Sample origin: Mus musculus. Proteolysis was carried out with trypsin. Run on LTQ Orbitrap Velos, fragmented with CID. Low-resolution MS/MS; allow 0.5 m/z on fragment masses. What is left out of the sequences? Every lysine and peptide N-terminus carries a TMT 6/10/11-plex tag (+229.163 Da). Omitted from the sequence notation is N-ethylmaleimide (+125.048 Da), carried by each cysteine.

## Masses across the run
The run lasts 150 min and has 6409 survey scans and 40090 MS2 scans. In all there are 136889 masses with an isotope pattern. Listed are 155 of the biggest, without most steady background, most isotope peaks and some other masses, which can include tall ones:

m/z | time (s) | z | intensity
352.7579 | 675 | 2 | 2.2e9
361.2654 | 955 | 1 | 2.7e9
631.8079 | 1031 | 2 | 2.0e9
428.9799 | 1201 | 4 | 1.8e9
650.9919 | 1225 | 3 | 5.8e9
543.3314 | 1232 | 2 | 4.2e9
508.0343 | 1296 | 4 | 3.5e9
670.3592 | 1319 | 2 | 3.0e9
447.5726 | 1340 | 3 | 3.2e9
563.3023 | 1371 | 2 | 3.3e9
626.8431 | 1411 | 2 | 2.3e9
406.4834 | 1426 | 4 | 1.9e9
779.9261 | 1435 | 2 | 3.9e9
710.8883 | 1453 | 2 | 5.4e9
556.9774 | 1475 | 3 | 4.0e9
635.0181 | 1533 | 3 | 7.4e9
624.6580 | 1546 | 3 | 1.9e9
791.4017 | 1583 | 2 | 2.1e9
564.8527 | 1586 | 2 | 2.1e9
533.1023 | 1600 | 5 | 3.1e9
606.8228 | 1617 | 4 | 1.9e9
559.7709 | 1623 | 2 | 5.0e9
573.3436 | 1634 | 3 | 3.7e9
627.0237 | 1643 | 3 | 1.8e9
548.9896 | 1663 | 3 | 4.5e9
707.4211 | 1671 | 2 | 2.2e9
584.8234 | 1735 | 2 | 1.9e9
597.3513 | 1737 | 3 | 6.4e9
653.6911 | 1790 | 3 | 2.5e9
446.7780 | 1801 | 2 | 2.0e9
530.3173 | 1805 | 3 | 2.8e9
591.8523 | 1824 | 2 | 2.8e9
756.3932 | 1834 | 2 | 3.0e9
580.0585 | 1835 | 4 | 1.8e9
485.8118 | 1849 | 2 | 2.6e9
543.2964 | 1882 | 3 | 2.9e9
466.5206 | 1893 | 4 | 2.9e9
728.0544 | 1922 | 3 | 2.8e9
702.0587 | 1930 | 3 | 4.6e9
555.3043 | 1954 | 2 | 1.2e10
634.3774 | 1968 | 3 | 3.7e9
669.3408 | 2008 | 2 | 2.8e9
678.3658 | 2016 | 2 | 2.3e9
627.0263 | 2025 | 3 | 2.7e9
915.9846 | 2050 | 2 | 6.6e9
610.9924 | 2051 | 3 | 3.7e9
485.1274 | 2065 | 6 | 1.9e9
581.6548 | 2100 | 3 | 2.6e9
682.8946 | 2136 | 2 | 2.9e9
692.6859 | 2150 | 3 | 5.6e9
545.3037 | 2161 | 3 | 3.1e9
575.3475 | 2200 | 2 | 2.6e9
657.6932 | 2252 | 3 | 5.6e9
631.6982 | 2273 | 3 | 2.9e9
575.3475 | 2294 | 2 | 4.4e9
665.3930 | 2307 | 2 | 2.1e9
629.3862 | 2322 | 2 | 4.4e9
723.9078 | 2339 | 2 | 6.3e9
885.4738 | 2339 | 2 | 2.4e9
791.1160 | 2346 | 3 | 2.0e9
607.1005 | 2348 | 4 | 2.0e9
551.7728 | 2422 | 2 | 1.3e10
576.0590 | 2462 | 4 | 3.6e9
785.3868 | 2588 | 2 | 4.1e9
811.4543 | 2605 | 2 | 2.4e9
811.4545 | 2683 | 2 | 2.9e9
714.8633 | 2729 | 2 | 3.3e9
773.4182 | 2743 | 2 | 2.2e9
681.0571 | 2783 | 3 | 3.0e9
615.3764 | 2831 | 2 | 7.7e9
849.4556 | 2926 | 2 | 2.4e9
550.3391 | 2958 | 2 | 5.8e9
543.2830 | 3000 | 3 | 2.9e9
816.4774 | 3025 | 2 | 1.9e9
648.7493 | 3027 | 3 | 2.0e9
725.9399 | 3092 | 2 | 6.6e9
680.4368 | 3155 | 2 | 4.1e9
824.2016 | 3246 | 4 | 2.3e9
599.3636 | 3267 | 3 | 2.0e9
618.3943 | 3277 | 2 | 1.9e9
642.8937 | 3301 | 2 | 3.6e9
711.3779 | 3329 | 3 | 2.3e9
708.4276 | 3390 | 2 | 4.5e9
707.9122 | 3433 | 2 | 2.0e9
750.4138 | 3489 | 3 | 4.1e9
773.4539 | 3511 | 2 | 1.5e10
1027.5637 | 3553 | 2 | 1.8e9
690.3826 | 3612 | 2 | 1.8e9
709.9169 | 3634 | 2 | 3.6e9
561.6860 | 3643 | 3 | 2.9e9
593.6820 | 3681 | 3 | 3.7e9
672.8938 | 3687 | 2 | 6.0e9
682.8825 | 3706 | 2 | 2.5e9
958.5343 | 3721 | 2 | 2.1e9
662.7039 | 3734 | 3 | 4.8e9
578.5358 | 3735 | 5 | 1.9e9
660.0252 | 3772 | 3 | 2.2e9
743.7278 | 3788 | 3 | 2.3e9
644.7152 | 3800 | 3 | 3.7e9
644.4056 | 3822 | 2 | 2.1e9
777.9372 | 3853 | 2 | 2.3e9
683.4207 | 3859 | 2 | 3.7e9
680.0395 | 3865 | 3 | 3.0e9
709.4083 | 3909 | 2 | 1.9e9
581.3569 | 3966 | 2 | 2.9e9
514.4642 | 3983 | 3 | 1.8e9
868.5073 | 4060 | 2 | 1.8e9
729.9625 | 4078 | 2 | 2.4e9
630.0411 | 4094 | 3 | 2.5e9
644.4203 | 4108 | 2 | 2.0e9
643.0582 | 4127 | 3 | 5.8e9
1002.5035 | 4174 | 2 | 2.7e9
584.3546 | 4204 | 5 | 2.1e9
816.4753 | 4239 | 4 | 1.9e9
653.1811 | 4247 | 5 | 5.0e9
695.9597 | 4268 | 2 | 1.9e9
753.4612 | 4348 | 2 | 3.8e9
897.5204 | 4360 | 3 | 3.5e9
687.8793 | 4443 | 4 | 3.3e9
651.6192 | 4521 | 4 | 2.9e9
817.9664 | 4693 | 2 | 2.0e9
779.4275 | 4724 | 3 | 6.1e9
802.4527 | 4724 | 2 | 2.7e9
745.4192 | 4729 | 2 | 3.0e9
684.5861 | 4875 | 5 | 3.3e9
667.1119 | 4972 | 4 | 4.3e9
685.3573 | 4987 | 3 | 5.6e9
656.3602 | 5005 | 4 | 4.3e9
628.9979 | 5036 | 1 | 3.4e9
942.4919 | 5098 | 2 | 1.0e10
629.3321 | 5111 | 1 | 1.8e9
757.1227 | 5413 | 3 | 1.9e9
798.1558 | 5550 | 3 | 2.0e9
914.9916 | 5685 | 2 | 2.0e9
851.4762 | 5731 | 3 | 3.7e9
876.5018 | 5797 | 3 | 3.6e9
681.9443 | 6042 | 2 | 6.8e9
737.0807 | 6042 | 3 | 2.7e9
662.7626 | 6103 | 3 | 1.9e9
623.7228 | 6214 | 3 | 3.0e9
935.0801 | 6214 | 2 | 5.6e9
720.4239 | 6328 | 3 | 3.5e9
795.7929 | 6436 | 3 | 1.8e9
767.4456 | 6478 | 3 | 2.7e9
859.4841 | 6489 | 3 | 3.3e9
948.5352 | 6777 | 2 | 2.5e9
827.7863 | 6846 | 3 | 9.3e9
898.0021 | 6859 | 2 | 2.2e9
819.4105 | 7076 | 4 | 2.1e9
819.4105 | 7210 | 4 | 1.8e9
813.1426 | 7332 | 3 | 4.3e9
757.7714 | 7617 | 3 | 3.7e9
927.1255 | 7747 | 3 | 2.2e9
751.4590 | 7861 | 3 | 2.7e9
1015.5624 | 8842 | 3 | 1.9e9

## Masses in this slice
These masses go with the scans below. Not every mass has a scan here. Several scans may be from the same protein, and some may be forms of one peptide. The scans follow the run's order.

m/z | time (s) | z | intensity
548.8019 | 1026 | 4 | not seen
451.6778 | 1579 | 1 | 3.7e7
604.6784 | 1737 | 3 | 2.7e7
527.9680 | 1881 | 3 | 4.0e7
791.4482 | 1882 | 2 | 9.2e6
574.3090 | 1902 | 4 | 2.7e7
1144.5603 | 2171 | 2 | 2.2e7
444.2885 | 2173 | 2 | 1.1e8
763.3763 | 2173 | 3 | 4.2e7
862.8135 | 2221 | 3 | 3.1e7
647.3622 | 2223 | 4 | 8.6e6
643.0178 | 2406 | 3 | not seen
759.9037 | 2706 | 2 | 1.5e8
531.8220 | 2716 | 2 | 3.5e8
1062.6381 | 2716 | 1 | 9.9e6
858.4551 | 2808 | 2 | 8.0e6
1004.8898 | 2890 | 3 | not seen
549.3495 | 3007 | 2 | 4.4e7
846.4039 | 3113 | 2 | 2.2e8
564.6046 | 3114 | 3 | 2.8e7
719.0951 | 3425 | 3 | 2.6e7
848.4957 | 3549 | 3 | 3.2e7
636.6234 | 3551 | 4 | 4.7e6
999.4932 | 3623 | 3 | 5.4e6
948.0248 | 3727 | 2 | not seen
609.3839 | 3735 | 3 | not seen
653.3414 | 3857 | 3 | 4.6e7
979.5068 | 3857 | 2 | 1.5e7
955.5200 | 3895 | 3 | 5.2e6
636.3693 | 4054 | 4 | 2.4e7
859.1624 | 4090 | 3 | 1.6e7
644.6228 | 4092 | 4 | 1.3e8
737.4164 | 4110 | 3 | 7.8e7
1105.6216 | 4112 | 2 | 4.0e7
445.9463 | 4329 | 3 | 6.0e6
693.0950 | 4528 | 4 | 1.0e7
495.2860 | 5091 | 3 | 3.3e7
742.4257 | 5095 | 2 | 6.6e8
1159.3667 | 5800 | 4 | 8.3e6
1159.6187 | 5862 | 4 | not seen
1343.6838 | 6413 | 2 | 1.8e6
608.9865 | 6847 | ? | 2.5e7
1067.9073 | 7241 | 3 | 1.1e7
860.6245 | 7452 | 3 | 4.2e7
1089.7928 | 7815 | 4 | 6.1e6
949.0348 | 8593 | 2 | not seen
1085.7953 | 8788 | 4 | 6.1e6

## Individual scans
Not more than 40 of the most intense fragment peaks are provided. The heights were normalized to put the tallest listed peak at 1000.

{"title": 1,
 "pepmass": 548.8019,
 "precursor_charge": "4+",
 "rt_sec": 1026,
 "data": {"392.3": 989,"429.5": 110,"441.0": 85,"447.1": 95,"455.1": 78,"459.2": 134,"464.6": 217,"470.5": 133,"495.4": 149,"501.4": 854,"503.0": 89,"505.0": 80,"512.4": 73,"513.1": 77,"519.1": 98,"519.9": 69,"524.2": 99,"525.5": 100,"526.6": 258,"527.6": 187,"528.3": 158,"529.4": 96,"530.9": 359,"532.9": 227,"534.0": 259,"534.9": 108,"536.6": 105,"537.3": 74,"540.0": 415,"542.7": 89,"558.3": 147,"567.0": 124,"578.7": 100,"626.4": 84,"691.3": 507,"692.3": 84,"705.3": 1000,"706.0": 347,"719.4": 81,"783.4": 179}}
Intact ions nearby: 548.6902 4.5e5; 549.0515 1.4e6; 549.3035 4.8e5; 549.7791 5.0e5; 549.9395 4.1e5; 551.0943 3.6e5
Top hit: SATSDIRPGHSAPQVVQGR, high
Fragment matches: y7^2+ = 392.3 | y4 = 459.2 | y14^3+ = 501.4 | y10^2+ or y15^3+ = 540.0 | b10^2+ or y18^3+ = 626.4 | b5 = 691.3 | b5 iso1 = 692.3 | b12^2+ = 705.3 | y7 = 783.4

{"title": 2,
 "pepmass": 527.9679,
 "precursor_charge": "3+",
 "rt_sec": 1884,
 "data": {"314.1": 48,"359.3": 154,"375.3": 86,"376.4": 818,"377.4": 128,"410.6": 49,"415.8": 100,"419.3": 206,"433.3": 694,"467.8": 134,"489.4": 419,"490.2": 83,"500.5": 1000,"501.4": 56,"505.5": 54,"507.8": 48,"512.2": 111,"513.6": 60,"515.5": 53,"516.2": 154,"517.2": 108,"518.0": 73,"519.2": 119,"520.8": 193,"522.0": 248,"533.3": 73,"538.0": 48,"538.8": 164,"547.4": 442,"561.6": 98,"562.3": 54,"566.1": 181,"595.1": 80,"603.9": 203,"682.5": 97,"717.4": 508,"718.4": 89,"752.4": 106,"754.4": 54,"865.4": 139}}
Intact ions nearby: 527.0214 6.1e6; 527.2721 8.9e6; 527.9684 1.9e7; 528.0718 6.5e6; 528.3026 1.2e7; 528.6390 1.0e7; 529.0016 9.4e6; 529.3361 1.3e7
Top hit: HVDGNLCIK, high
Fragment matches: y1-17 or y3^2+ = 359.3 | y1 or b5^2+ = 376.4 | y4^2+ = 415.8 | b6^2+ = 433.3 | y2 = 489.4 | y2 iso1 = 490.2 | prec-18^3+ = 522.0 | b7^2+ = 547.4 | b8^2+ = 603.9 | y3 = 717.4 | y3 iso1 = 718.4 | b5 = 752.4 | b6 = 865.4

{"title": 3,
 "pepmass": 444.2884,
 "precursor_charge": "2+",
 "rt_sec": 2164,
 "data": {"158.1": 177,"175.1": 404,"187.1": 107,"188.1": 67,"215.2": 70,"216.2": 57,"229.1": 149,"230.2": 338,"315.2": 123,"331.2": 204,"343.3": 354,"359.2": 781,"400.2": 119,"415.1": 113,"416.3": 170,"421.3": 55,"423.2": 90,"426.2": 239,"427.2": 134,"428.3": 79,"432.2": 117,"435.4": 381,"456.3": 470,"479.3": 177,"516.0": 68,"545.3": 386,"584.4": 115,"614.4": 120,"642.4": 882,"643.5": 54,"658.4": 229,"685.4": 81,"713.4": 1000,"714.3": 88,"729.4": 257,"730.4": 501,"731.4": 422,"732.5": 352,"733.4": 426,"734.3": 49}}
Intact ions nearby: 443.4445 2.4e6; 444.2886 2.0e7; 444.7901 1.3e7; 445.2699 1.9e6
Top hit: not identified

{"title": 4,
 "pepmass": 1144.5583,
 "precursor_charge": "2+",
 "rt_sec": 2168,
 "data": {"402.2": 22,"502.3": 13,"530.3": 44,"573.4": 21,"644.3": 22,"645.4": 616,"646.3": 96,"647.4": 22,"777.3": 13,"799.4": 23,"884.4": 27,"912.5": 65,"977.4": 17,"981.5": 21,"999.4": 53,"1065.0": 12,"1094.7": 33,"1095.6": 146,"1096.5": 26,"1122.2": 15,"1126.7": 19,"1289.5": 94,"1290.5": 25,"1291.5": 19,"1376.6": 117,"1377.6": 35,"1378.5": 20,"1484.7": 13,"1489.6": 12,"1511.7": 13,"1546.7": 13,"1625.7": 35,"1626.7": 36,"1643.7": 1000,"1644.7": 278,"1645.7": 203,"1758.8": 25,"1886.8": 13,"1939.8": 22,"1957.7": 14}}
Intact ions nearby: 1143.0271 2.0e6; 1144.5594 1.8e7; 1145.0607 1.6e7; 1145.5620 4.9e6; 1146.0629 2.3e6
Top hit: TAQDPGISPSQSLCAESSR, high
Fragment matches: b2 = 402.2 | a3 = 502.3 | b3 = 530.3 | b4 or y11^2+ = 645.4 | y6 = 777.3 | b6 = 799.4 | a7 = 884.4 | b7 = 912.5 | y8 = 977.4 | b8-18 = 981.5 | b8 = 999.4 | b9 = 1096.5 | y11 = 1289.5 | y11 iso1 = 1290.5 | y12 = 1376.6 | y12 iso1 = 1377.6 | b13 = 1511.7 | y14 = 1546.7 | y15-18 = 1625.7 | y15 = 1643.7 | y15 iso1 = 1644.7 | y16 = 1758.8 | y17 = 1886.8

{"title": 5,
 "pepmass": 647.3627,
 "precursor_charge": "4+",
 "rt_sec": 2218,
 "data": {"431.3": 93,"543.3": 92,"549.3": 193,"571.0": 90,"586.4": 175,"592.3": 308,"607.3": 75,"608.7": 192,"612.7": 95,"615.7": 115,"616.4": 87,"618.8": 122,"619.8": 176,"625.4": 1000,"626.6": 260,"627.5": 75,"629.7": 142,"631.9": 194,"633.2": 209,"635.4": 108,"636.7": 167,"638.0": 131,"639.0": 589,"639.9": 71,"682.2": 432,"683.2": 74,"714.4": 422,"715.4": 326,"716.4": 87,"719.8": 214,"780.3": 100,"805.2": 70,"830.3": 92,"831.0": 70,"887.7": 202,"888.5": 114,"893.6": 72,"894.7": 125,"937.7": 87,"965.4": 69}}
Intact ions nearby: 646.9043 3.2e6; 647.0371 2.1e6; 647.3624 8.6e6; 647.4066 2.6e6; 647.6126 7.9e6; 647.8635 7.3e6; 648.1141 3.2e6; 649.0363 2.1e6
Top hit: AESPSVQTEEKEVGLLQQR, fairly high
Fragment matches: y3 = 431.3 | b9-18^2+ = 571.0 | a4 = 586.4 | b10-18^2+ = 635.4 | y6 = 714.4 | y12^2+ = 830.3 | b12^2+ = 887.7 | b14^2+ = 965.4

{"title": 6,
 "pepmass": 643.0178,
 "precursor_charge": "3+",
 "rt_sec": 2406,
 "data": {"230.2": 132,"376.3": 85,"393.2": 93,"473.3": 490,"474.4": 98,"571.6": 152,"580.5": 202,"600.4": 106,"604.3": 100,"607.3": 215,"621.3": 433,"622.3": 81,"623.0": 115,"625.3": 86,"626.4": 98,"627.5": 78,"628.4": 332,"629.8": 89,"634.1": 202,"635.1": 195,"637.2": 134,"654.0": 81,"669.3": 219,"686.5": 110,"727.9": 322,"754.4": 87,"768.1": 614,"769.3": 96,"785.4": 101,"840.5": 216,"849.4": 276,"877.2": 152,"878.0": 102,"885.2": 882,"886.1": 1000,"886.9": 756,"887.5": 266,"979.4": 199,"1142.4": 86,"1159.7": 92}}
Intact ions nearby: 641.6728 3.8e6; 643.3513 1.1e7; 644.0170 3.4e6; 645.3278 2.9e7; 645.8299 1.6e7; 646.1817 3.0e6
Top hit: YCFPNYVGRPK, high
Fragment matches: y1 = 376.3 | b1 or y5^2+ = 393.2 | y2 = 473.3 | y2 iso1 = 474.4 | y8^2+ = 580.5 | b2 or b7^2+ = 621.3 | prec-18^3+ = 637.2 | y9^2+ = 654.0 | y4-17 = 669.3 | y4 = 686.5 | b9^2+ = 727.9 | y10^2+ or b3 = 768.1 | y5 = 785.4 | b5 = 979.4 | b6 = 1142.4 | y8 = 1159.7

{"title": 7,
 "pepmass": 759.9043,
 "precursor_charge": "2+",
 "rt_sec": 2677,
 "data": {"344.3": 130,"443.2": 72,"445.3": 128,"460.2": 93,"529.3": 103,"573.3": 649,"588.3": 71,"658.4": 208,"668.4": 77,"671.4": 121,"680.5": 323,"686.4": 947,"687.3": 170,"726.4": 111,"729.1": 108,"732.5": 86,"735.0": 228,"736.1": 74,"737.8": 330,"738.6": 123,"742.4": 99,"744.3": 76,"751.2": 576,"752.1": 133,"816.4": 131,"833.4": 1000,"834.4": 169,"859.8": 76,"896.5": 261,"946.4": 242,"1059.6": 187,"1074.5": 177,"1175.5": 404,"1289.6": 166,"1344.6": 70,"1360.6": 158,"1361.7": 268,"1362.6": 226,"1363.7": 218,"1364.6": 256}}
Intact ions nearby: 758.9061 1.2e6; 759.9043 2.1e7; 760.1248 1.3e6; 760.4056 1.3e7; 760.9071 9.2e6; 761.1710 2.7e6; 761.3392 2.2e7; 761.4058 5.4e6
Top hit: NTQIPLYCGR, high
Fragment matches: b1 = 344.3 | y3-17 = 443.2 | b2 = 445.3 | y3 = 460.2 | b3 = 573.3 | y9^2+ = 588.3 | a4 = 658.4 | b4-18 = 668.4 | b4 = 686.4 | b4 iso1 = 687.3 | prec-18^2+ = 751.2 | y6-17 = 816.4 | y6 = 833.4 | y6 iso1 = 834.4 | b6 = 896.5 | y7 = 946.4 | b7 = 1059.6 | y8 = 1074.5 | y9 = 1175.5 | b9 = 1344.6

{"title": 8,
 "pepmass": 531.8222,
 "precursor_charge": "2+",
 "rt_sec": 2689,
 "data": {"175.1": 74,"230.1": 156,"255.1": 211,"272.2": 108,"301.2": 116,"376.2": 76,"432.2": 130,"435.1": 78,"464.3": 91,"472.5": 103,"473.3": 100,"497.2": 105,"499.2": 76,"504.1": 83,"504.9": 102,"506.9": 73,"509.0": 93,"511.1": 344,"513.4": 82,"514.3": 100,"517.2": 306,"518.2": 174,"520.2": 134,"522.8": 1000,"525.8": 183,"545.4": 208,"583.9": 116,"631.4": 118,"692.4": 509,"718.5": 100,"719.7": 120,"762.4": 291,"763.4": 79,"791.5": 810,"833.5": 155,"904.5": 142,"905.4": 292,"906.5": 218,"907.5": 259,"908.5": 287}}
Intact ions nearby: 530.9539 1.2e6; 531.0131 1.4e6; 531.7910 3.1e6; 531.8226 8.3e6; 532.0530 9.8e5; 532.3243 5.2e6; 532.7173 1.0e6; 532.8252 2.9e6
Top hit: AMLFVPR, high
Fragment matches: y1 = 175.1 | y2-17 = 255.1 | y2 = 272.2 | b1 = 301.2 | b2 = 432.2 | a3 = 517.2 | prec-18^2+ = 522.8 | b3 = 545.4 | y5 = 631.4 | b4 = 692.4 | y6 = 762.4 | y6 iso1 = 763.4 | b5 = 791.5

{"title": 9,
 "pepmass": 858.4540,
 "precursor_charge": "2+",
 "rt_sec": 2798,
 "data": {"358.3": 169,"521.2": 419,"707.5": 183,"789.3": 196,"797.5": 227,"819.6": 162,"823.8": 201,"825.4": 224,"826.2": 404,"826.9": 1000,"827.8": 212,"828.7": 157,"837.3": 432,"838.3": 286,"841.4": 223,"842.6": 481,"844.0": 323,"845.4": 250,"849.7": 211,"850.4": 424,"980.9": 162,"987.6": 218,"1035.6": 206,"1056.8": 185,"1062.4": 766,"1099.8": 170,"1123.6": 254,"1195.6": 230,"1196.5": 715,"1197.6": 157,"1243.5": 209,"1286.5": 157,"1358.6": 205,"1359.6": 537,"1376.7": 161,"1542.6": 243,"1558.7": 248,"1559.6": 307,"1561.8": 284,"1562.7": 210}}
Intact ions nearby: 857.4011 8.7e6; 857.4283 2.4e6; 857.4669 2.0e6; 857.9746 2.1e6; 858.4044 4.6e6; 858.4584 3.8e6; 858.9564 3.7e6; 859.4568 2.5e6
Top hit: unidentified

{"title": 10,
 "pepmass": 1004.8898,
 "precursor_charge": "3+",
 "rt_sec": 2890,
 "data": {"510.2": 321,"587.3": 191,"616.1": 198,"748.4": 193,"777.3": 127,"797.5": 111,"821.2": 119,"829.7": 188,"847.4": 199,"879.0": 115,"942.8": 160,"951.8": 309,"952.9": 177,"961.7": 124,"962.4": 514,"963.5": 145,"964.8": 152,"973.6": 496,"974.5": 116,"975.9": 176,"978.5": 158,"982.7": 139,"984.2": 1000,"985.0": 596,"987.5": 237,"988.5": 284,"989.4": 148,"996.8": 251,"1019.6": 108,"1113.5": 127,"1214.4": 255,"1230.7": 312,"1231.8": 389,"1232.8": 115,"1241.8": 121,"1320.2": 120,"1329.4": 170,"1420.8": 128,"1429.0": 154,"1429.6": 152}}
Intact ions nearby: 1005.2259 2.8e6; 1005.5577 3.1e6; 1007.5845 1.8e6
Top hit: QAGTPLAEDQDQSLVPDKEGVK, fairly high
Fragment matches: y5^2+ = 510.2 | b4 = 587.3 | y7^2+ = 616.1 | b6 = 797.5 | y11^2+ = 829.7 | y7 = 1230.7

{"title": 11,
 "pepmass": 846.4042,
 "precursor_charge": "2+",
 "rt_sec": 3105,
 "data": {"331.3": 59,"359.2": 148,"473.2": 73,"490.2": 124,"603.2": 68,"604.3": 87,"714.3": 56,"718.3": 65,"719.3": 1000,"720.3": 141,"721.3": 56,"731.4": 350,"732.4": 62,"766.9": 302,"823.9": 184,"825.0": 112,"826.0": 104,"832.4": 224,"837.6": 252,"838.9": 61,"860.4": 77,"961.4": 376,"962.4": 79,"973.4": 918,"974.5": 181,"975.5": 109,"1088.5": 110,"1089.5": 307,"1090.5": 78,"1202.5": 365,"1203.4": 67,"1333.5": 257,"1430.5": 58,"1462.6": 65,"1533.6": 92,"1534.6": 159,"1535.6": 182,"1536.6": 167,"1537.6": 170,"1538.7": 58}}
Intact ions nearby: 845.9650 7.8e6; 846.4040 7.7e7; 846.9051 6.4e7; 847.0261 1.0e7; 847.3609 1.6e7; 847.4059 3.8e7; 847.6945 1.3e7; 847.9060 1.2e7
Top hit: EMNDIEQICSR, high
Fragment matches: a1 = 331.3 | b1 = 359.2 | y3 or b2 = 490.2 | y4 = 603.2 | b3 = 604.3 | y5-17 = 714.3 | b4 = 719.3 | b4 iso1 = 720.3 | y5 = 731.4 | y5 iso1 = 732.4 | b5 = 832.4 | prec-18^2+ = 837.6 | y6 = 860.4 | b6 = 961.4 | b6 iso1 = 962.4 | y7 = 973.4 | y7 iso1 = 974.5 | y8 = 1088.5 | b7 = 1089.5 | b7 iso1 = 1090.5 | y9 = 1202.5 | y9 iso1 = 1203.4 | y10 = 1333.5 | b9 = 1430.5

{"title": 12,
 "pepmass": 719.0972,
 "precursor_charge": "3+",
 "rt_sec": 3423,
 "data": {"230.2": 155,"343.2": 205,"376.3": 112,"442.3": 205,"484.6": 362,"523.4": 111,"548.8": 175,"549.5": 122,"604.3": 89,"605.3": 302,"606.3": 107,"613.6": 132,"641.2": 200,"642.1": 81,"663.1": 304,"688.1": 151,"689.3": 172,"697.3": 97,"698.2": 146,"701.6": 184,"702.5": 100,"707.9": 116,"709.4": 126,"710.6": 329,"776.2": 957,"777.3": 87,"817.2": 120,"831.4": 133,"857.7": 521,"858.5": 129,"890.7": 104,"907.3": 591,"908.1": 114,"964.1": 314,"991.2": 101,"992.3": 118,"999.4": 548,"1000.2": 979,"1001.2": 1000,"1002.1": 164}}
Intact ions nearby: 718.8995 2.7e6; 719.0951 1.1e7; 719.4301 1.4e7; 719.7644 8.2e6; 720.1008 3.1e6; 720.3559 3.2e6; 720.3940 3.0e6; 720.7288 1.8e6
Top hit: LVYPEVEESKFK, high
Fragment matches: b1 = 343.2 | y1 = 376.3 | b2 = 442.3 | y2 = 523.4 | y5^2+ = 548.8 | b3 = 605.3 | b3 iso1 = 606.3 | y6^2+ = 613.6 | y7^2+ = 663.1 | y9^2+ = 776.2 | b10^2+ = 817.2 | b5 = 831.4 | y10^2+ = 857.7 | b11^2+ = 890.7 | y11^2+ = 907.3

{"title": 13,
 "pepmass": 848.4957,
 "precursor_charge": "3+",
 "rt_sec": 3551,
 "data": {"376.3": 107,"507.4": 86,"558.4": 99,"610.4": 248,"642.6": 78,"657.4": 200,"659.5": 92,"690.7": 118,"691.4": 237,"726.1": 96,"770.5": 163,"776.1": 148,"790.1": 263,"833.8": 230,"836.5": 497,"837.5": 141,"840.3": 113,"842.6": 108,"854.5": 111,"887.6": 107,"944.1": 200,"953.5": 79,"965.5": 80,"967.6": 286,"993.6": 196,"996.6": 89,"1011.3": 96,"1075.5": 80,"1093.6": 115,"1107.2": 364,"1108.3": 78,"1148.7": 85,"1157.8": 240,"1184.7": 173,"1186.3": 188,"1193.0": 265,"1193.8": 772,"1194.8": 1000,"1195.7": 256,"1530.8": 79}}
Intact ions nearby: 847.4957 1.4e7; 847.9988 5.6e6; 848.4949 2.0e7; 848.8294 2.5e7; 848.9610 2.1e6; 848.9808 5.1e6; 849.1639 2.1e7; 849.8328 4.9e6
Top hit: TGGLVISRPVLQQEPESFK, high
Fragment matches: y1 = 376.3 | b8^2+ = 507.4 | b4 = 558.4 | y3 = 610.4 | b5 = 657.4 | b12^2+ = 726.1 | b6 = 770.5 | b13^2+ = 790.1 | y5 = 836.5 | y5 iso1 = 837.5 | prec-18^3+ = 842.6 | b14^2+ = 854.5 | y13^2+ = 887.6 | y14^2+ = 944.1 | y6 = 965.5 | b16^2+ = 967.6 | y15^2+ = 993.6 | b8-17 = 996.6 | b17^2+ = 1011.3 | y7 = 1093.6 | y18^2+ = 1107.2 | y11 = 1530.8

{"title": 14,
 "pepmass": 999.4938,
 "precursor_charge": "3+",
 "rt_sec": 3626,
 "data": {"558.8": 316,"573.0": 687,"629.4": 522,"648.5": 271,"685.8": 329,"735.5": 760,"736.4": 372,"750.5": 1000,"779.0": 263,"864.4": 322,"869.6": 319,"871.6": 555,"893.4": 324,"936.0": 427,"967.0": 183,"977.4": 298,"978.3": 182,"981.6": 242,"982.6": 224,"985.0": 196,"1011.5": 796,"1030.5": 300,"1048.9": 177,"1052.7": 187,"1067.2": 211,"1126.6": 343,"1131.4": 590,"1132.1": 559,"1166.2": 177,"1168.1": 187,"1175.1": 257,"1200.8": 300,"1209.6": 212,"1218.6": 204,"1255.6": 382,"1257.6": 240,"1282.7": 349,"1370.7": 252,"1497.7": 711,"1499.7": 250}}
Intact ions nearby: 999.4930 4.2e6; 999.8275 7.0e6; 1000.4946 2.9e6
Top hit: EIET(+27.99)YHNLLEGGQEDFESSGAGK, fairly high
Fragment matches: b7^2+ = 573.0 | b8^2+ = 629.4 | y5 = 648.5 | b9^2+ = 685.8 | y6 = 735.5 | y6 iso1 = 736.4 | b10^2+ = 750.5 | b11^2+ = 779.0 | y7 = 864.4 | b13^2+ = 871.6 | b5 = 893.4 | b14^2+ = 936.0 | b15-17^2+ or b15-18^2+ = 985.0 | y8 = 1011.5 | b6 = 1030.5 | y18^2+ = 1052.7 | b16^2+ = 1067.2 | y9 = 1126.6 | b17^2+ = 1131.4 | b18-18^2+ = 1166.2 | b18^2+ = 1175.1 | b19-18^2+ = 1209.6 | b19^2+ = 1218.6 | y10 = 1255.6 | b8 = 1257.6 | b21^2+ = 1282.7 | b9 = 1370.7 | y13 = 1497.7 | b10 = 1499.7

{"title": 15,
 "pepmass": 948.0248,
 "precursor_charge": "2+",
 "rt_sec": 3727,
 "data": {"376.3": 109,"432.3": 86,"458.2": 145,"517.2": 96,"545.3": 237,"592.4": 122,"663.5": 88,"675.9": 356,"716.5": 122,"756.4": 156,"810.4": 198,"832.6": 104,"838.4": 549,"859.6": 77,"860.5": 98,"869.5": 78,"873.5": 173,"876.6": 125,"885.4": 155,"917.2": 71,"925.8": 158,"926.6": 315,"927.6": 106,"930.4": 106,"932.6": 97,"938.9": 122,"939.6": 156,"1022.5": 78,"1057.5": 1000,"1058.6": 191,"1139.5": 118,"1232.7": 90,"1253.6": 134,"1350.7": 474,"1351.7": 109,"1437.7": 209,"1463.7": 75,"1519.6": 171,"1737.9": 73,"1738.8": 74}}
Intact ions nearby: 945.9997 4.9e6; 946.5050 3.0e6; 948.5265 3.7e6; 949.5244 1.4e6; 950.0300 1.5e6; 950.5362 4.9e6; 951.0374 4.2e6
Top hit: CSPPVPSPLASEK, high
Fragment matches: y1 = 376.3 | b1 = 458.2 | a2 = 517.2 | b2 = 545.3 | y3 = 592.4 | y4 = 663.5 | y11^2+ = 675.9 | a5 = 810.4 | b5 = 838.4 | y6 = 873.5 | b6-18 = 917.2 | prec-18^2+ = 938.9 | b7 = 1022.5 | y8 = 1057.5 | y8 iso1 = 1058.6 | b9 = 1232.7 | y10 = 1253.6 | y11 = 1350.7 | y11 iso1 = 1351.7 | y12 = 1437.7 | b12 = 1519.6

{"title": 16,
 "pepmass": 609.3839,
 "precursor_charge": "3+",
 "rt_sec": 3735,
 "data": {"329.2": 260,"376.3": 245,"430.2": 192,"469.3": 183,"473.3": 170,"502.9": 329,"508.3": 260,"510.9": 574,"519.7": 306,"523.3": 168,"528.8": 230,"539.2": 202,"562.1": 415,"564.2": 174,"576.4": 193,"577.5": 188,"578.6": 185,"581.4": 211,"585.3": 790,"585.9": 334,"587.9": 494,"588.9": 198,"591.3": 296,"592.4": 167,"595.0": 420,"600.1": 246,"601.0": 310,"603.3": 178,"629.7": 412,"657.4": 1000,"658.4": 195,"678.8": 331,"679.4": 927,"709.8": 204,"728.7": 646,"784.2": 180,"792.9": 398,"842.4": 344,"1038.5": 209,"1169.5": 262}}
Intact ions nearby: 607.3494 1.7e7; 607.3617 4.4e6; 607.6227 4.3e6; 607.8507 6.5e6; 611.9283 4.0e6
Top hit: no reliable match

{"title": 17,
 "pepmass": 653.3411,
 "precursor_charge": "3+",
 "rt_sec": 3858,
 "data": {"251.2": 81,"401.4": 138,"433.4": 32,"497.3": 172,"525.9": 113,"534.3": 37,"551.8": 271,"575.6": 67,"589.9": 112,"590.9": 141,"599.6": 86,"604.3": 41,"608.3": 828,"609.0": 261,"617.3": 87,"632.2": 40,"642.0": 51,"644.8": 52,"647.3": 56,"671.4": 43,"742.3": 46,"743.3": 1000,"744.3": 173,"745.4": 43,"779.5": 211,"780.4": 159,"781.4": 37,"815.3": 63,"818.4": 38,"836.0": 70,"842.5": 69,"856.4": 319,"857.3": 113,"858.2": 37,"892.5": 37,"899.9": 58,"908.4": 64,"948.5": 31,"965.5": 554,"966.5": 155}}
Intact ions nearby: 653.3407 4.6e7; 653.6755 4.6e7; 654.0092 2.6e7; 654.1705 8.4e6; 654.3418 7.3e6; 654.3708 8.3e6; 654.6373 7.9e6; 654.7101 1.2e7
Top hit: ICGDIHGQYTDLLR, high
Fragment matches: y3 = 401.4 | b6^2+ = 497.3 | b7^2+ = 525.9 | y9^2+ = 551.8 | b8^2+ = 589.9 | y10^2+ = 608.3 | y5 = 617.3 | b9^2+ = 671.4 | b4 = 743.3 | b4 iso1 = 744.3 | b11^2+ = 779.5 | y6 = 780.4 | y6 iso1 = 781.4 | b12^2+ = 836.0 | b5 = 856.4 | b5 iso1 = 857.3 | b13^2+ = 892.5 | y7 = 908.4 | y8-17 = 948.5 | y8 = 965.5 | y8 iso1 = 966.5

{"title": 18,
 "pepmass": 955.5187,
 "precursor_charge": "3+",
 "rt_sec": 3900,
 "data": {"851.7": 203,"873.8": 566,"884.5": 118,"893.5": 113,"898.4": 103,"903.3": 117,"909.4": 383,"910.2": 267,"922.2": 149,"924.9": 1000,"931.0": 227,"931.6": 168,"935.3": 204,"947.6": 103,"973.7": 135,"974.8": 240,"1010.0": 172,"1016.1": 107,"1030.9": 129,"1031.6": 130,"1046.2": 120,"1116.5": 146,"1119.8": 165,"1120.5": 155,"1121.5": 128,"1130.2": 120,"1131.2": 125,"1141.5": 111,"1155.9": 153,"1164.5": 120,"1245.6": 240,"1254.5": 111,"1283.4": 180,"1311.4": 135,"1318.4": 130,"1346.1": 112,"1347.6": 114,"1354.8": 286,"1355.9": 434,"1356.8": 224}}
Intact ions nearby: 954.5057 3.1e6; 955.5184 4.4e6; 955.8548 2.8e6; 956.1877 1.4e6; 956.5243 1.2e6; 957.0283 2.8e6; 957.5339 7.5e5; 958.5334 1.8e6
Top hit: ACYLSINPQKDEALETEK, fairly high
Fragment matches: b10^2+ = 851.7 | y11^2+ = 873.8 | b11^2+ = 909.4 | b12^2+ = 973.7 | y14^2+ = 1030.9 | y7-17 = 1031.6 | b7 = 1119.8 | b15^2+ = 1130.2

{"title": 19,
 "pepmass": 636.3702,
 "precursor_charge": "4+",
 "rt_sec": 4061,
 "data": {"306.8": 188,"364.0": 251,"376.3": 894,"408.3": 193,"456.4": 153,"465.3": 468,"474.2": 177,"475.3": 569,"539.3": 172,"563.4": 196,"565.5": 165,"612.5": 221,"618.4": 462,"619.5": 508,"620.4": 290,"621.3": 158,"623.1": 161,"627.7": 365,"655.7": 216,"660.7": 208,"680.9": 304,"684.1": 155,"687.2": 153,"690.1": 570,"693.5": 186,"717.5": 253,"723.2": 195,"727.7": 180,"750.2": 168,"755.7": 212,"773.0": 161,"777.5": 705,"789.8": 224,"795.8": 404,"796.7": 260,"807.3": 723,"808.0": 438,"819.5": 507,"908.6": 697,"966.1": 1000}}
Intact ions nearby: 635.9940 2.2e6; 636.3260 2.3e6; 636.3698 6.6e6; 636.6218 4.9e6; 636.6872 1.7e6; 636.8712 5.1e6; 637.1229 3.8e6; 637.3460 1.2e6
Top hit: DLKPVNIFLDSDDHVK, high
Fragment matches: y3^2+ = 306.8 | y1 = 376.3 | b3^2+ = 408.3 | y6^2+ = 465.3 | y2 = 475.3 | b6^2+ = 563.4 | y3 = 612.5 | b8^2+ = 693.5 | b15^3+ = 723.2 | y4 or y15-18^3+ = 727.7 | b9^2+ = 750.2 | b12^2+ = 908.6 | b13^2+ = 966.1

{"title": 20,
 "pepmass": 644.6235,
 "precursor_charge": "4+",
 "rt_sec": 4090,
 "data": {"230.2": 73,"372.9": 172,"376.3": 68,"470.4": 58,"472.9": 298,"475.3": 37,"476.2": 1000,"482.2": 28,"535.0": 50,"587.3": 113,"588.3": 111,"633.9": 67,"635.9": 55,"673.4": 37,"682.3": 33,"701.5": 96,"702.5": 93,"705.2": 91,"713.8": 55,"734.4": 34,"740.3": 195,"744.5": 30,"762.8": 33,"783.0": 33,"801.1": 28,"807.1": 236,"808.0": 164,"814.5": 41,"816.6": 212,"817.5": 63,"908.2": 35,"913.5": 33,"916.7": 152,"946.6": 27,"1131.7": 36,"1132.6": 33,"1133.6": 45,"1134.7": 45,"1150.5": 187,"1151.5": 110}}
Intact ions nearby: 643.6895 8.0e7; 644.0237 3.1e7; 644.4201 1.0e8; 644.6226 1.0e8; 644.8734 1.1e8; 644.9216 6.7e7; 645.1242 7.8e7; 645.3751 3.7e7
Top hit: GTITAASGFDPLRDAEVLRK, fairly high
Fragment matches: y4^2+ or b6^2+ = 372.9 | y1 = 376.3 | y6^2+ = 472.9 | y10^3+ = 476.2 | b5 = 673.4 | y10^2+ = 713.8 | b14^2+ = 816.6 | y14^2+ or b16^2+ = 916.7 | b10 = 1150.5 | b10 iso1 = 1151.5

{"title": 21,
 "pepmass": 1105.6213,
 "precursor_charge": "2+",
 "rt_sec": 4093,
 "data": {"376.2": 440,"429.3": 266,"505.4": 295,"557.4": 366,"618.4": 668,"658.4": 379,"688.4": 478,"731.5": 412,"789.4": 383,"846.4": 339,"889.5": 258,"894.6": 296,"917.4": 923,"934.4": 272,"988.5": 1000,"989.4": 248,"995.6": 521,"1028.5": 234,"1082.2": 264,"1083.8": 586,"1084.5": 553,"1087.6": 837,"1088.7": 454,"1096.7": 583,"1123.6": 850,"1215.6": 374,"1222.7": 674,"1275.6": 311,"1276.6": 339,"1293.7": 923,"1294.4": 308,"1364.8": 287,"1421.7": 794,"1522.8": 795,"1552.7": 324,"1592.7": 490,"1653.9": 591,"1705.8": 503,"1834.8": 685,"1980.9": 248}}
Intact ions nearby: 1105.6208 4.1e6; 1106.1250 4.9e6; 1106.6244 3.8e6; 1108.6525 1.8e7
Top hit: AQQMTGAAVQTYLLEK, high
Fragment matches: y1 = 376.2 | b2 = 429.3 | y2 = 505.4 | b3 = 557.4 | y3 = 618.4 | b4 = 688.4 | y4 = 731.5 | b5 = 789.4 | b6 = 846.4 | a7 = 889.5 | y5 = 894.6 | b7 = 917.4 | b8 = 988.5 | b8 iso1 = 989.4 | y6 = 995.6 | b9 = 1087.6 | b9 iso1 = 1088.7 | prec-18^2+ = 1096.7 | y7 = 1123.6 | b10 = 1215.6 | y8 = 1222.7 | y9 = 1293.7 | y10 = 1364.8 | y11 = 1421.7 | y12 = 1522.8 | b13 = 1592.7 | y13 = 1653.9 | b14 = 1705.8 | b15 = 1834.8

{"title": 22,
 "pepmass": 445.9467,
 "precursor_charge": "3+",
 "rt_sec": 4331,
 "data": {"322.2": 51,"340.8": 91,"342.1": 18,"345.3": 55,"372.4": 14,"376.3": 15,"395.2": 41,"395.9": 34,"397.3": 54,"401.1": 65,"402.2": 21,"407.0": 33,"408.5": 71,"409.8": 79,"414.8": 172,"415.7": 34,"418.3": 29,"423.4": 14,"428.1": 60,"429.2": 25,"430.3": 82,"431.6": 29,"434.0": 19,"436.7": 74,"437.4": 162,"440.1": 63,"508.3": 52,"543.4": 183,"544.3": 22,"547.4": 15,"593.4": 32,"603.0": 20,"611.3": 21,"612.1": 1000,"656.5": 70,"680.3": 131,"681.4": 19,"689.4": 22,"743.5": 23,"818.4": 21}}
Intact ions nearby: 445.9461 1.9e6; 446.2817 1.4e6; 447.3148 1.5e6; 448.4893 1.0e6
Top hit: SIIVTVVYGR, medium
Fragment matches: y3 = 395.2 | y7^2+ = 397.3 | b2 = 430.3 | b3 = 543.4 | b3 iso1 = 544.3 | y5 = 593.4 | b5 = 743.5

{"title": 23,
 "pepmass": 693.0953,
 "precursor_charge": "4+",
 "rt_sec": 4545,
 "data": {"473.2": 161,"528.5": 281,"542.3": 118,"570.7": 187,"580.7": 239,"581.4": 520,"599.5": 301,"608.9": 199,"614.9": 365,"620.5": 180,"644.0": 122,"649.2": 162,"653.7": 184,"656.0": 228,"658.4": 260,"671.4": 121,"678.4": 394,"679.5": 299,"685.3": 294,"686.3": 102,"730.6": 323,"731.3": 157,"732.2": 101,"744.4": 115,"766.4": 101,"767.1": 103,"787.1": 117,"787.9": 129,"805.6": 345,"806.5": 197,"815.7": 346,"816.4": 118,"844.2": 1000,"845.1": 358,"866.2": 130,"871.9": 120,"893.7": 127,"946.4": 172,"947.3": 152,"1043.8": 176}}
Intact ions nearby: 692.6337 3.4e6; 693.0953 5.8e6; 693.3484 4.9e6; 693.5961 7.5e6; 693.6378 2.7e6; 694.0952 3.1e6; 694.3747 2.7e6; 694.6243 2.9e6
Top hit: IFCCHGGLSPDLQSMEQIRR, fairly high
Fragment matches: b5^2+ = 542.3 | b6^2+ = 570.7 | b7^2+ = 599.5 | y16^3+ = 608.9 | b8^2+ = 656.0 | y12^2+ = 730.6 | y13^2+ = 787.1 | b11^2+ = 805.6 | y14^2+ = 815.7 | y15^2+ = 844.2 | b4 = 946.4

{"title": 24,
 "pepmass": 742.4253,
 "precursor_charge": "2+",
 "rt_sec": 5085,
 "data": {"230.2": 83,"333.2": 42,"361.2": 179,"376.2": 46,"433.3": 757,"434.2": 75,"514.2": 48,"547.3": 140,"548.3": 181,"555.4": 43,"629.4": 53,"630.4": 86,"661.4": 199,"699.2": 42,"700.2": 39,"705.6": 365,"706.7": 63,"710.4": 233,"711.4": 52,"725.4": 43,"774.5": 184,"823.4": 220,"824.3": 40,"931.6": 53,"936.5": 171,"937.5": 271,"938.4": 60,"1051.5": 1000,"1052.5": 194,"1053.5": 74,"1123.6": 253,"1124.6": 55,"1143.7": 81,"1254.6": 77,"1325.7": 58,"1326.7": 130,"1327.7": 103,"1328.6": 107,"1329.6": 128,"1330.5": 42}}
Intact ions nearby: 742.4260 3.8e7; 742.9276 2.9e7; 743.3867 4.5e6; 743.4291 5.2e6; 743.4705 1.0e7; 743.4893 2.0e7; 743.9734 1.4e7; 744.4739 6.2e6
Top hit: MWYLLDGK, high
Fragment matches: a1 = 333.2 | b1 = 361.2 | y1 = 376.2 | y2 = 433.3 | y2 iso1 = 434.2 | b2 = 547.3 | y3 = 548.3 | y4 = 661.4 | b3 = 710.4 | b3 iso1 = 711.4 | y5 = 774.5 | b4 = 823.4 | b4 iso1 = 824.3 | b5 = 936.5 | y6 = 937.5 | y6 iso1 = 938.4 | b6 = 1051.5 | b6 iso1 = 1052.5 | y7 = 1123.6 | y7 iso1 = 1124.6

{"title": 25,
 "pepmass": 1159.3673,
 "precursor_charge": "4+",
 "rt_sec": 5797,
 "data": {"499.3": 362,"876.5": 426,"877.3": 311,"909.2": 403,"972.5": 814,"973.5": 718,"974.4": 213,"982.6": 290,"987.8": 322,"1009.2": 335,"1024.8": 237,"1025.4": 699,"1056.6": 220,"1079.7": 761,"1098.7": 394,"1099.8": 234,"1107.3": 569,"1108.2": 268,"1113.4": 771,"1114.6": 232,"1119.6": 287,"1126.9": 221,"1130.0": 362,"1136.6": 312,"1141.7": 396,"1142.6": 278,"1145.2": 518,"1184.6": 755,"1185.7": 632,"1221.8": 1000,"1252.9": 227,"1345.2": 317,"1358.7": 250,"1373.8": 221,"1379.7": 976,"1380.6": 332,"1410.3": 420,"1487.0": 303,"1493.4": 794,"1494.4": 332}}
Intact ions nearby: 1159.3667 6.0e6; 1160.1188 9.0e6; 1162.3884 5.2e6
Top hit: ACYLSINPQKDEALETEKVQYTLPDGSTLDVGPAR, fairly high
Fragment matches: y5 = 499.3 | b11^2+ = 909.2 | y10 = 972.5 | b19^3+ = 982.6 | b13^2+ = 1009.2 | b20^3+ = 1025.4 | b14-18^2+ = 1056.6 | b21^3+ = 1079.7 | b22^3+ = 1113.4 | b7 = 1119.6 | y12 = 1184.6 | y12 iso1 = 1185.7 | b25^3+ = 1221.8 | y21^2+ = 1252.9 | y23^2+ = 1345.2 | b30^3+ = 1379.7

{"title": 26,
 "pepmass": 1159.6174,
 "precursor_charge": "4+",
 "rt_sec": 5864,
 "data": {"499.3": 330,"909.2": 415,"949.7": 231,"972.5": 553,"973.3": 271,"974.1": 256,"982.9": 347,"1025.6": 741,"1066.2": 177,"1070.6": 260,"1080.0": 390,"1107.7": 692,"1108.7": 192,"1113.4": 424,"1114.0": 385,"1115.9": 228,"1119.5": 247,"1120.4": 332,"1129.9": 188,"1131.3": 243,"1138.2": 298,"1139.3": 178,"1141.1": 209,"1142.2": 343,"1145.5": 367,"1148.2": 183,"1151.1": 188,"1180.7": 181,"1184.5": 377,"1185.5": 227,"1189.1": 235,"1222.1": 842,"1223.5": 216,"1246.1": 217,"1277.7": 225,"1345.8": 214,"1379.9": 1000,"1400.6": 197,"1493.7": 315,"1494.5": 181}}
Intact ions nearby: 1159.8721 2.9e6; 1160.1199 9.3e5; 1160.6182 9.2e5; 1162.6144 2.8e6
Top hit: ACYLSINPQKDEALETEKVQYTLPDGSTLDVGPAR at M+1, medium; ACYLSINPQKDEALETEKVQ(+0.98)YTLPDGSTLDVGPAR, very low
Fragment matches (first sequence): y5 = 499.3 | b11^2+ = 909.2 | b18^3+ = 949.7 | y10 = 972.5 | y10 iso1 = 973.3 | b19^3+ = 982.9 | b20^3+ = 1025.6 | y11-17 = 1070.6 | b22^3+ = 1113.4 | b7 = 1119.5 | y19^2+ = 1138.2 | b23^3+ = 1151.1 | b16^2+ = 1180.7 | y12 = 1184.5 | y12 iso1 = 1185.5 | y20^2+ = 1189.1 | b25^3+ = 1222.1 | y31^3+ = 1277.7

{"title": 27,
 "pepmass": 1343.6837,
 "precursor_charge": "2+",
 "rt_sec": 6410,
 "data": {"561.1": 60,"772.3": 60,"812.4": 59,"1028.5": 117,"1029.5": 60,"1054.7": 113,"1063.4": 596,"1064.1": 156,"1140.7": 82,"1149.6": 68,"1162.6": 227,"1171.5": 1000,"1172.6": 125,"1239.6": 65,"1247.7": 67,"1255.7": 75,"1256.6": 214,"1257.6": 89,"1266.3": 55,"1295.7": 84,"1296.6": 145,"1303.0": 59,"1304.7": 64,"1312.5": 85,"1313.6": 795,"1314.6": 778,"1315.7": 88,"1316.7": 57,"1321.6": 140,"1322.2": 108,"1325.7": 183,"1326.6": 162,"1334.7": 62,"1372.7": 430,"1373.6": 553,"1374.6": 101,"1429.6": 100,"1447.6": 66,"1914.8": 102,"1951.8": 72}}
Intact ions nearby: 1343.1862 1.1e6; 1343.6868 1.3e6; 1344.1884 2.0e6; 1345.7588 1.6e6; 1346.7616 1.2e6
Top hit: DTDRQWLIDTLYAFNSGAVDR at M+1, medium; DTDRQWLIDTLYAFN(+0.98)SGAVDR, very low
Deamidation and a 13C precursor both add about 1 Da.
Fragment matches (first sequence): b3 = 561.1 | y18^2+ = 1063.4 | y20^2+ = 1171.5 | b8-18 = 1239.6 | b20^2+ = 1256.6 | y12-18 = 1295.7 | y12-17 = 1296.6 | y12 = 1313.6 | y12 iso1 = 1314.6 | b9 = 1372.7 | y17-17 = 1951.8

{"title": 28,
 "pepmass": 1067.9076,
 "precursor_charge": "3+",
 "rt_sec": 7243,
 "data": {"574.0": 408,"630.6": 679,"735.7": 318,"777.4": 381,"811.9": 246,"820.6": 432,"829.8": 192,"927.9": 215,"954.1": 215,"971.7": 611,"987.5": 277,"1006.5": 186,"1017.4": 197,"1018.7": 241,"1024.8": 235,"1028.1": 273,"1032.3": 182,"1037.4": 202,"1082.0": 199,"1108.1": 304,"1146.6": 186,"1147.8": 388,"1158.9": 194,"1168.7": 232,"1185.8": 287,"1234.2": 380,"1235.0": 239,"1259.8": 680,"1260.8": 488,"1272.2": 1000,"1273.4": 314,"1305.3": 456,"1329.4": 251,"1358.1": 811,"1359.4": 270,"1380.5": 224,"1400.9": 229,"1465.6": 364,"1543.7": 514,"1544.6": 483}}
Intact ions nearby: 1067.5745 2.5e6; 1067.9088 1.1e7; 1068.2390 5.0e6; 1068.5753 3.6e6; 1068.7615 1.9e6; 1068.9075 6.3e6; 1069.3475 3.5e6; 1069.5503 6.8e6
Top hit: KPSVLYLPLTSPVAQMDACMAEPR at M+1, fairly high
Fragment matches: b6^2+ = 574.0 | b7^2+ = 630.6 | b9^2+ = 735.7 | b11^2+ = 829.8 | b13^2+ = 927.9 | b14-18^2+ = 954.1 | y17^2+ = 971.7 | y8 = 1017.4 | y18^2+ = 1028.1 | b6 = 1146.6 | b18^2+ = 1185.8 | b7 = 1259.8 | b7 iso1 = 1260.8 | y11-18 = 1329.4 | b21^2+ = 1400.9 | b22^2+ = 1465.6 | y13 = 1543.7 | y13 iso1 = 1544.6

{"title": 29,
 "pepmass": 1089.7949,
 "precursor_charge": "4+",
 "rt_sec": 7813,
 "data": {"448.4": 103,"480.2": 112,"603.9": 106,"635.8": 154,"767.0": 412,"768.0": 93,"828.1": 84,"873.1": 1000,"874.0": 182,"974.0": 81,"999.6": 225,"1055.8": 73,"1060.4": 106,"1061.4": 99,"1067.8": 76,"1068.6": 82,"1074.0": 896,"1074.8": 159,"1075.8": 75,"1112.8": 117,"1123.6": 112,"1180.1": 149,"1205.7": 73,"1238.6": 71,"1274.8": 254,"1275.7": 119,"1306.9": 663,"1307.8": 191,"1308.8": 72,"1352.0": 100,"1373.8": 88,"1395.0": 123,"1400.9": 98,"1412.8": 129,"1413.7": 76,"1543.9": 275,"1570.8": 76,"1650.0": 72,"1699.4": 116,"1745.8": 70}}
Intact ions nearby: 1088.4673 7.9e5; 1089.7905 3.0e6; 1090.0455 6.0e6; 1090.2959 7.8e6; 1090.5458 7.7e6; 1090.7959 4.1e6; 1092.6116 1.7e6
Top hit: IM(+15.99)RPTDVPDTGLLCDLLWSDPDKDVQGWGENDR, fairly high
Fragment matches: b6^2+ = 480.2 | b9^2+ = 635.8 | y11^2+ = 767.0 | b13^2+ = 828.1 | y13^2+ = 873.1 | y15^2+ = 974.0 | b15^2+ = 999.6 | y9 = 1060.4 | b17^2+ = 1112.8 | y17^2+ = 1123.6 | y18^2+ = 1180.1 | b18^2+ = 1205.7 | b20^2+ = 1306.9 | y20^2+ = 1352.0 | b32^3+ = 1395.0 | b22^2+ = 1412.8 | y24^2+ = 1543.9 | y26^2+ = 1650.0 | y27^2+ = 1699.4

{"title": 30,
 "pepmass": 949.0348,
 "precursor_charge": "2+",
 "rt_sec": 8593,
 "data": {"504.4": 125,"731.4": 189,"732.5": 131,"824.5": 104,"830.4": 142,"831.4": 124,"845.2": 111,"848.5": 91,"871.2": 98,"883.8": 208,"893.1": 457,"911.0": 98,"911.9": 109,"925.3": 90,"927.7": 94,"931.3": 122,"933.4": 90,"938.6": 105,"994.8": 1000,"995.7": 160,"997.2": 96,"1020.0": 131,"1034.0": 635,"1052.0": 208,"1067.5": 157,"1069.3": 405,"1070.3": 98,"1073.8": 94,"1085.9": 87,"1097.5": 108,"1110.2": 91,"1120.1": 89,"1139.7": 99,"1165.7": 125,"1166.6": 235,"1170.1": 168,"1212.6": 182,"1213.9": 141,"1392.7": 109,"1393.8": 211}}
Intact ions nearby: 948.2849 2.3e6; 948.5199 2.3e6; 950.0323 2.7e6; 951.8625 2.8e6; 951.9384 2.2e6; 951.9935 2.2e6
Top hit: AHSEAVSRVPEEK, fairly high
Fragment matches: y4 = 731.4 | b6 = 824.5 | y5 = 830.4 | b8 = 1067.5 | b9 = 1166.6 | b11 = 1392.7

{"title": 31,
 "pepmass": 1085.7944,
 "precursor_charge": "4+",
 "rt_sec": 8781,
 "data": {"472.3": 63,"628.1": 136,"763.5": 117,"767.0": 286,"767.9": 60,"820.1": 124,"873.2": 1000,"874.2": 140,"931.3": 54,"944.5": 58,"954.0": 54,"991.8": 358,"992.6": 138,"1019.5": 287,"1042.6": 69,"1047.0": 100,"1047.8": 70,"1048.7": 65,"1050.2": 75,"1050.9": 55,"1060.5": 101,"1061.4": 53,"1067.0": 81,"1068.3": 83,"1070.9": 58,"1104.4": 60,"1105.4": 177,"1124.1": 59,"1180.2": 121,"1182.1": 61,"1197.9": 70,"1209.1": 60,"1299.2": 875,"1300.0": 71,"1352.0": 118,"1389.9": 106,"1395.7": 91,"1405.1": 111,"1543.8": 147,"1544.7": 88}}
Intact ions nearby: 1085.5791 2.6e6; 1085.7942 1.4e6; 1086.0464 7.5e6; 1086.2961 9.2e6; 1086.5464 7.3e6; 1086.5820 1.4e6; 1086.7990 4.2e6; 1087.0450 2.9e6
Relative to scan 29, this peptide measures about 16.00 Da lighter. Recurring here: scan 29's y9, y11^2+, y13^2+, y18^2+, y20^2+ and y24^2+. Moved by the same mass, divided by the ion's charge: that scan's b9^2+ to 628.1, b13^2+ to 820.1, b15^2+ to 991.8, b17^2+ to 1104.4, b18^2+ to 1197.9.
Top hit: IMRPTDVPDTGLLCDLLWSDPDKDVQGWGENDR, fairly high
Fragment matches: b9^2+ = 628.1 | b12^2+ = 763.5 | y11^2+ = 767.0 | b13^2+ = 820.1 | y13^2+ = 873.2 | y8-17 = 944.5 | b15^2+ = 991.8 | b7 = 1042.6 | y9 = 1060.5 | y9 iso1 = 1061.4 | y16^2+ = 1067.0 | b17^2+ = 1104.4 | y18^2+ = 1180.2 | b18^2+ = 1197.9 | y20^2+ = 1352.0 | b11-17 or b22-18^2+ = 1395.7 | b22^2+ = 1405.1 | y24^2+ = 1543.8

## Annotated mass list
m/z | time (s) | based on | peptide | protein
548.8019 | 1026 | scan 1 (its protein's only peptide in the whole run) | SATSDIRPGHSAPQVVQGR | Nhsl2 (rests on one peptide)
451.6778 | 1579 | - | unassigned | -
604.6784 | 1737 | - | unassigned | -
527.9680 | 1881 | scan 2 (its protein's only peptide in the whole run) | HVDGNLCIK | Srp9 (rests on one peptide)
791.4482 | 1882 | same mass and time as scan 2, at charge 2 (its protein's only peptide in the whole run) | HVDGNLCIK | Srp9 (rests on one peptide)
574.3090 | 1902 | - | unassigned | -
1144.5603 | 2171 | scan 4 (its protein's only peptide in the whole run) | TAQDPGISPSQSLCAESSR | Ccm2 (rests on one peptide)
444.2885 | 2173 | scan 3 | unassigned | -
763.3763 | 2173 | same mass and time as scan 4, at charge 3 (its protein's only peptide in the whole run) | TAQDPGISPSQSLCAESSR | Ccm2 (rests on one peptide)
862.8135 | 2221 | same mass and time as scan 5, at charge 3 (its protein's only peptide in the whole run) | AESPSVQTEEKEVGLLQQR | Ccpg1 (rests on one peptide)
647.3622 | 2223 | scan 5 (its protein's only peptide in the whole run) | AESPSVQTEEKEVGLLQQR | Ccpg1 (rests on one peptide)
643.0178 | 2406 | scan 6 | YCFPNYVGRPK | Actr1b (or a close relative)
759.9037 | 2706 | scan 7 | NTQIPLYCGR | Myo19
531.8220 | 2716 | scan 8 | AMLFVPR | Xpnpep3
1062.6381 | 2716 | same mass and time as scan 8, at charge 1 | AMLFVPR | Xpnpep3
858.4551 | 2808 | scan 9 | unassigned | -
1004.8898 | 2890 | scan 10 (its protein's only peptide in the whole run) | QAGTPLAEDQDQSLVPDKEGVK | Fam193a (rests on one peptide)
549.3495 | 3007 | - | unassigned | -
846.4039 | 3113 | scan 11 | EMNDIEQICSR | Xpnpep3
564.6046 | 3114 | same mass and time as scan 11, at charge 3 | EMNDIEQICSR | Xpnpep3
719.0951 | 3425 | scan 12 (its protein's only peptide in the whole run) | LVYPEVEESKFK | Slc28a2 (rests on one peptide)
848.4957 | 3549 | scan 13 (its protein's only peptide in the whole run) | TGGLVISRPVLQQEPESFK | Stard13 (rests on one peptide)
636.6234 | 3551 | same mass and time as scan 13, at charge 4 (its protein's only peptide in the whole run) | TGGLVISRPVLQQEPESFK | Stard13 (rests on one peptide)
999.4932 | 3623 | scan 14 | EIET(+27.99)YHNLLEGGQEDFESSGAGK | KRT9 of Homo sapiens (or a close relative), a contaminant
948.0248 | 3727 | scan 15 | CSPPVPSPLASEK | Usp10
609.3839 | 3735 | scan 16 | unassigned | -
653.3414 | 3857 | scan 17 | ICGDIHGQYTDLLR | Ppp1cb
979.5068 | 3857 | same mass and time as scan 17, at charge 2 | ICGDIHGQYTDLLR | Ppp1cb
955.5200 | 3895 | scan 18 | ACYLSINPQKDEALETEK | Actr1b
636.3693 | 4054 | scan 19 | DLKPVNIFLDSDDHVK | Eif2ak4
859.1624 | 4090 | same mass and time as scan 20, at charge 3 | GTITAASGFDPLRDAEVLRK | Anxa11
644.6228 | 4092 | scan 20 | GTITAASGFDPLRDAEVLRK | Anxa11
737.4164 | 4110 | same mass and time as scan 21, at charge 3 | AQQMTGAAVQTYLLEK | Myo19
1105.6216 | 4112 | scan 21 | AQQMTGAAVQTYLLEK | Myo19
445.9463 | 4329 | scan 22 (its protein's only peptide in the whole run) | SIIVTVVYGR (uncertain) | Lcorl, if the peptide is right (rests on one peptide)
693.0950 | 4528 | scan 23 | IFCCHGGLSPDLQSMEQIRR | Ppp1cb (or a close relative)
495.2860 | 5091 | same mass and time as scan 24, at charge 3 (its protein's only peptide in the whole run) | MWYLLDGK | Mrpl13 (rests on one peptide)
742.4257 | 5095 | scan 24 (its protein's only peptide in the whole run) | MWYLLDGK | Mrpl13 (rests on one peptide)
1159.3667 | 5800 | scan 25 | ACYLSINPQKDEALETEKVQYTLPDGSTLDVGPAR | Actr1b
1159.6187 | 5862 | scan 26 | ACYLSINPQKDEALETEKVQYTLPDGSTLDVGPAR at M+1 (modification uncertain) | Actr1b
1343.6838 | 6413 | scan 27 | DTDRQWLIDTLYAFNSGAVDR at M+1 (uncertain) | Psmd13, if the peptide is right
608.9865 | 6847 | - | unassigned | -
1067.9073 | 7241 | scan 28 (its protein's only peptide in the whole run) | KPSVLYLPLTSPVAQMDACMAEPR at M+1 | Nhsl2 (rests on one peptide)
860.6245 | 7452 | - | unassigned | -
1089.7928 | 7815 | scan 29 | IM(+15.99)RPTDVPDTGLLCDLLWSDPDKDVQGWGENDR | Ppp1cb
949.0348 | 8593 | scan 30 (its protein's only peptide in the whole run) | AHSEAVSRVPEEK | RIKEN cDNA 2900026A02 gene (A0A1B0GR85) (rests on one peptide)
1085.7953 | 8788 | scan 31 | IMRPTDVPDTGLLCDLLWSDPDKDVQGWGENDR | Ppp1cb

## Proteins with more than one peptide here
- Scans 1 and 28: 2 peptides of NHS-like protein 2 (Nhsl2, B1AXH1). These scans cover residues 309-327 and 1001-1024 of its 1219 residues.
- Scans 6, 18, 25 and 26: 3 peptides of Beta-centractin (Actr1b, Q8R5C5). These scans cover residues 33-43 and 221-255 of its 376 residues. 1 of the peptides could also come from a close relative.
- Scans 7 and 21: 2 peptides of Unconventional myosin-XIX (Myo19, Q5SV80). These scans cover residues 207-222 and 731-740 of its 963 residues.
- Scans 8 and 11: 2 peptides of Xaa-Pro aminopeptidase 3 (Xpnpep3, B7ZMP1). These scans cover residues 149-155 and 494-504 of its 506 residues.
- Scans 17, 23, 29 and 31: 3 peptides of Serine/threonine-protein phosphatase PP1-beta catalytic subunit (Ppp1cb, P62141). These scans cover residues 60-73 and 168-220 of its 327 residues. 1 of the peptides could also come from a close relative.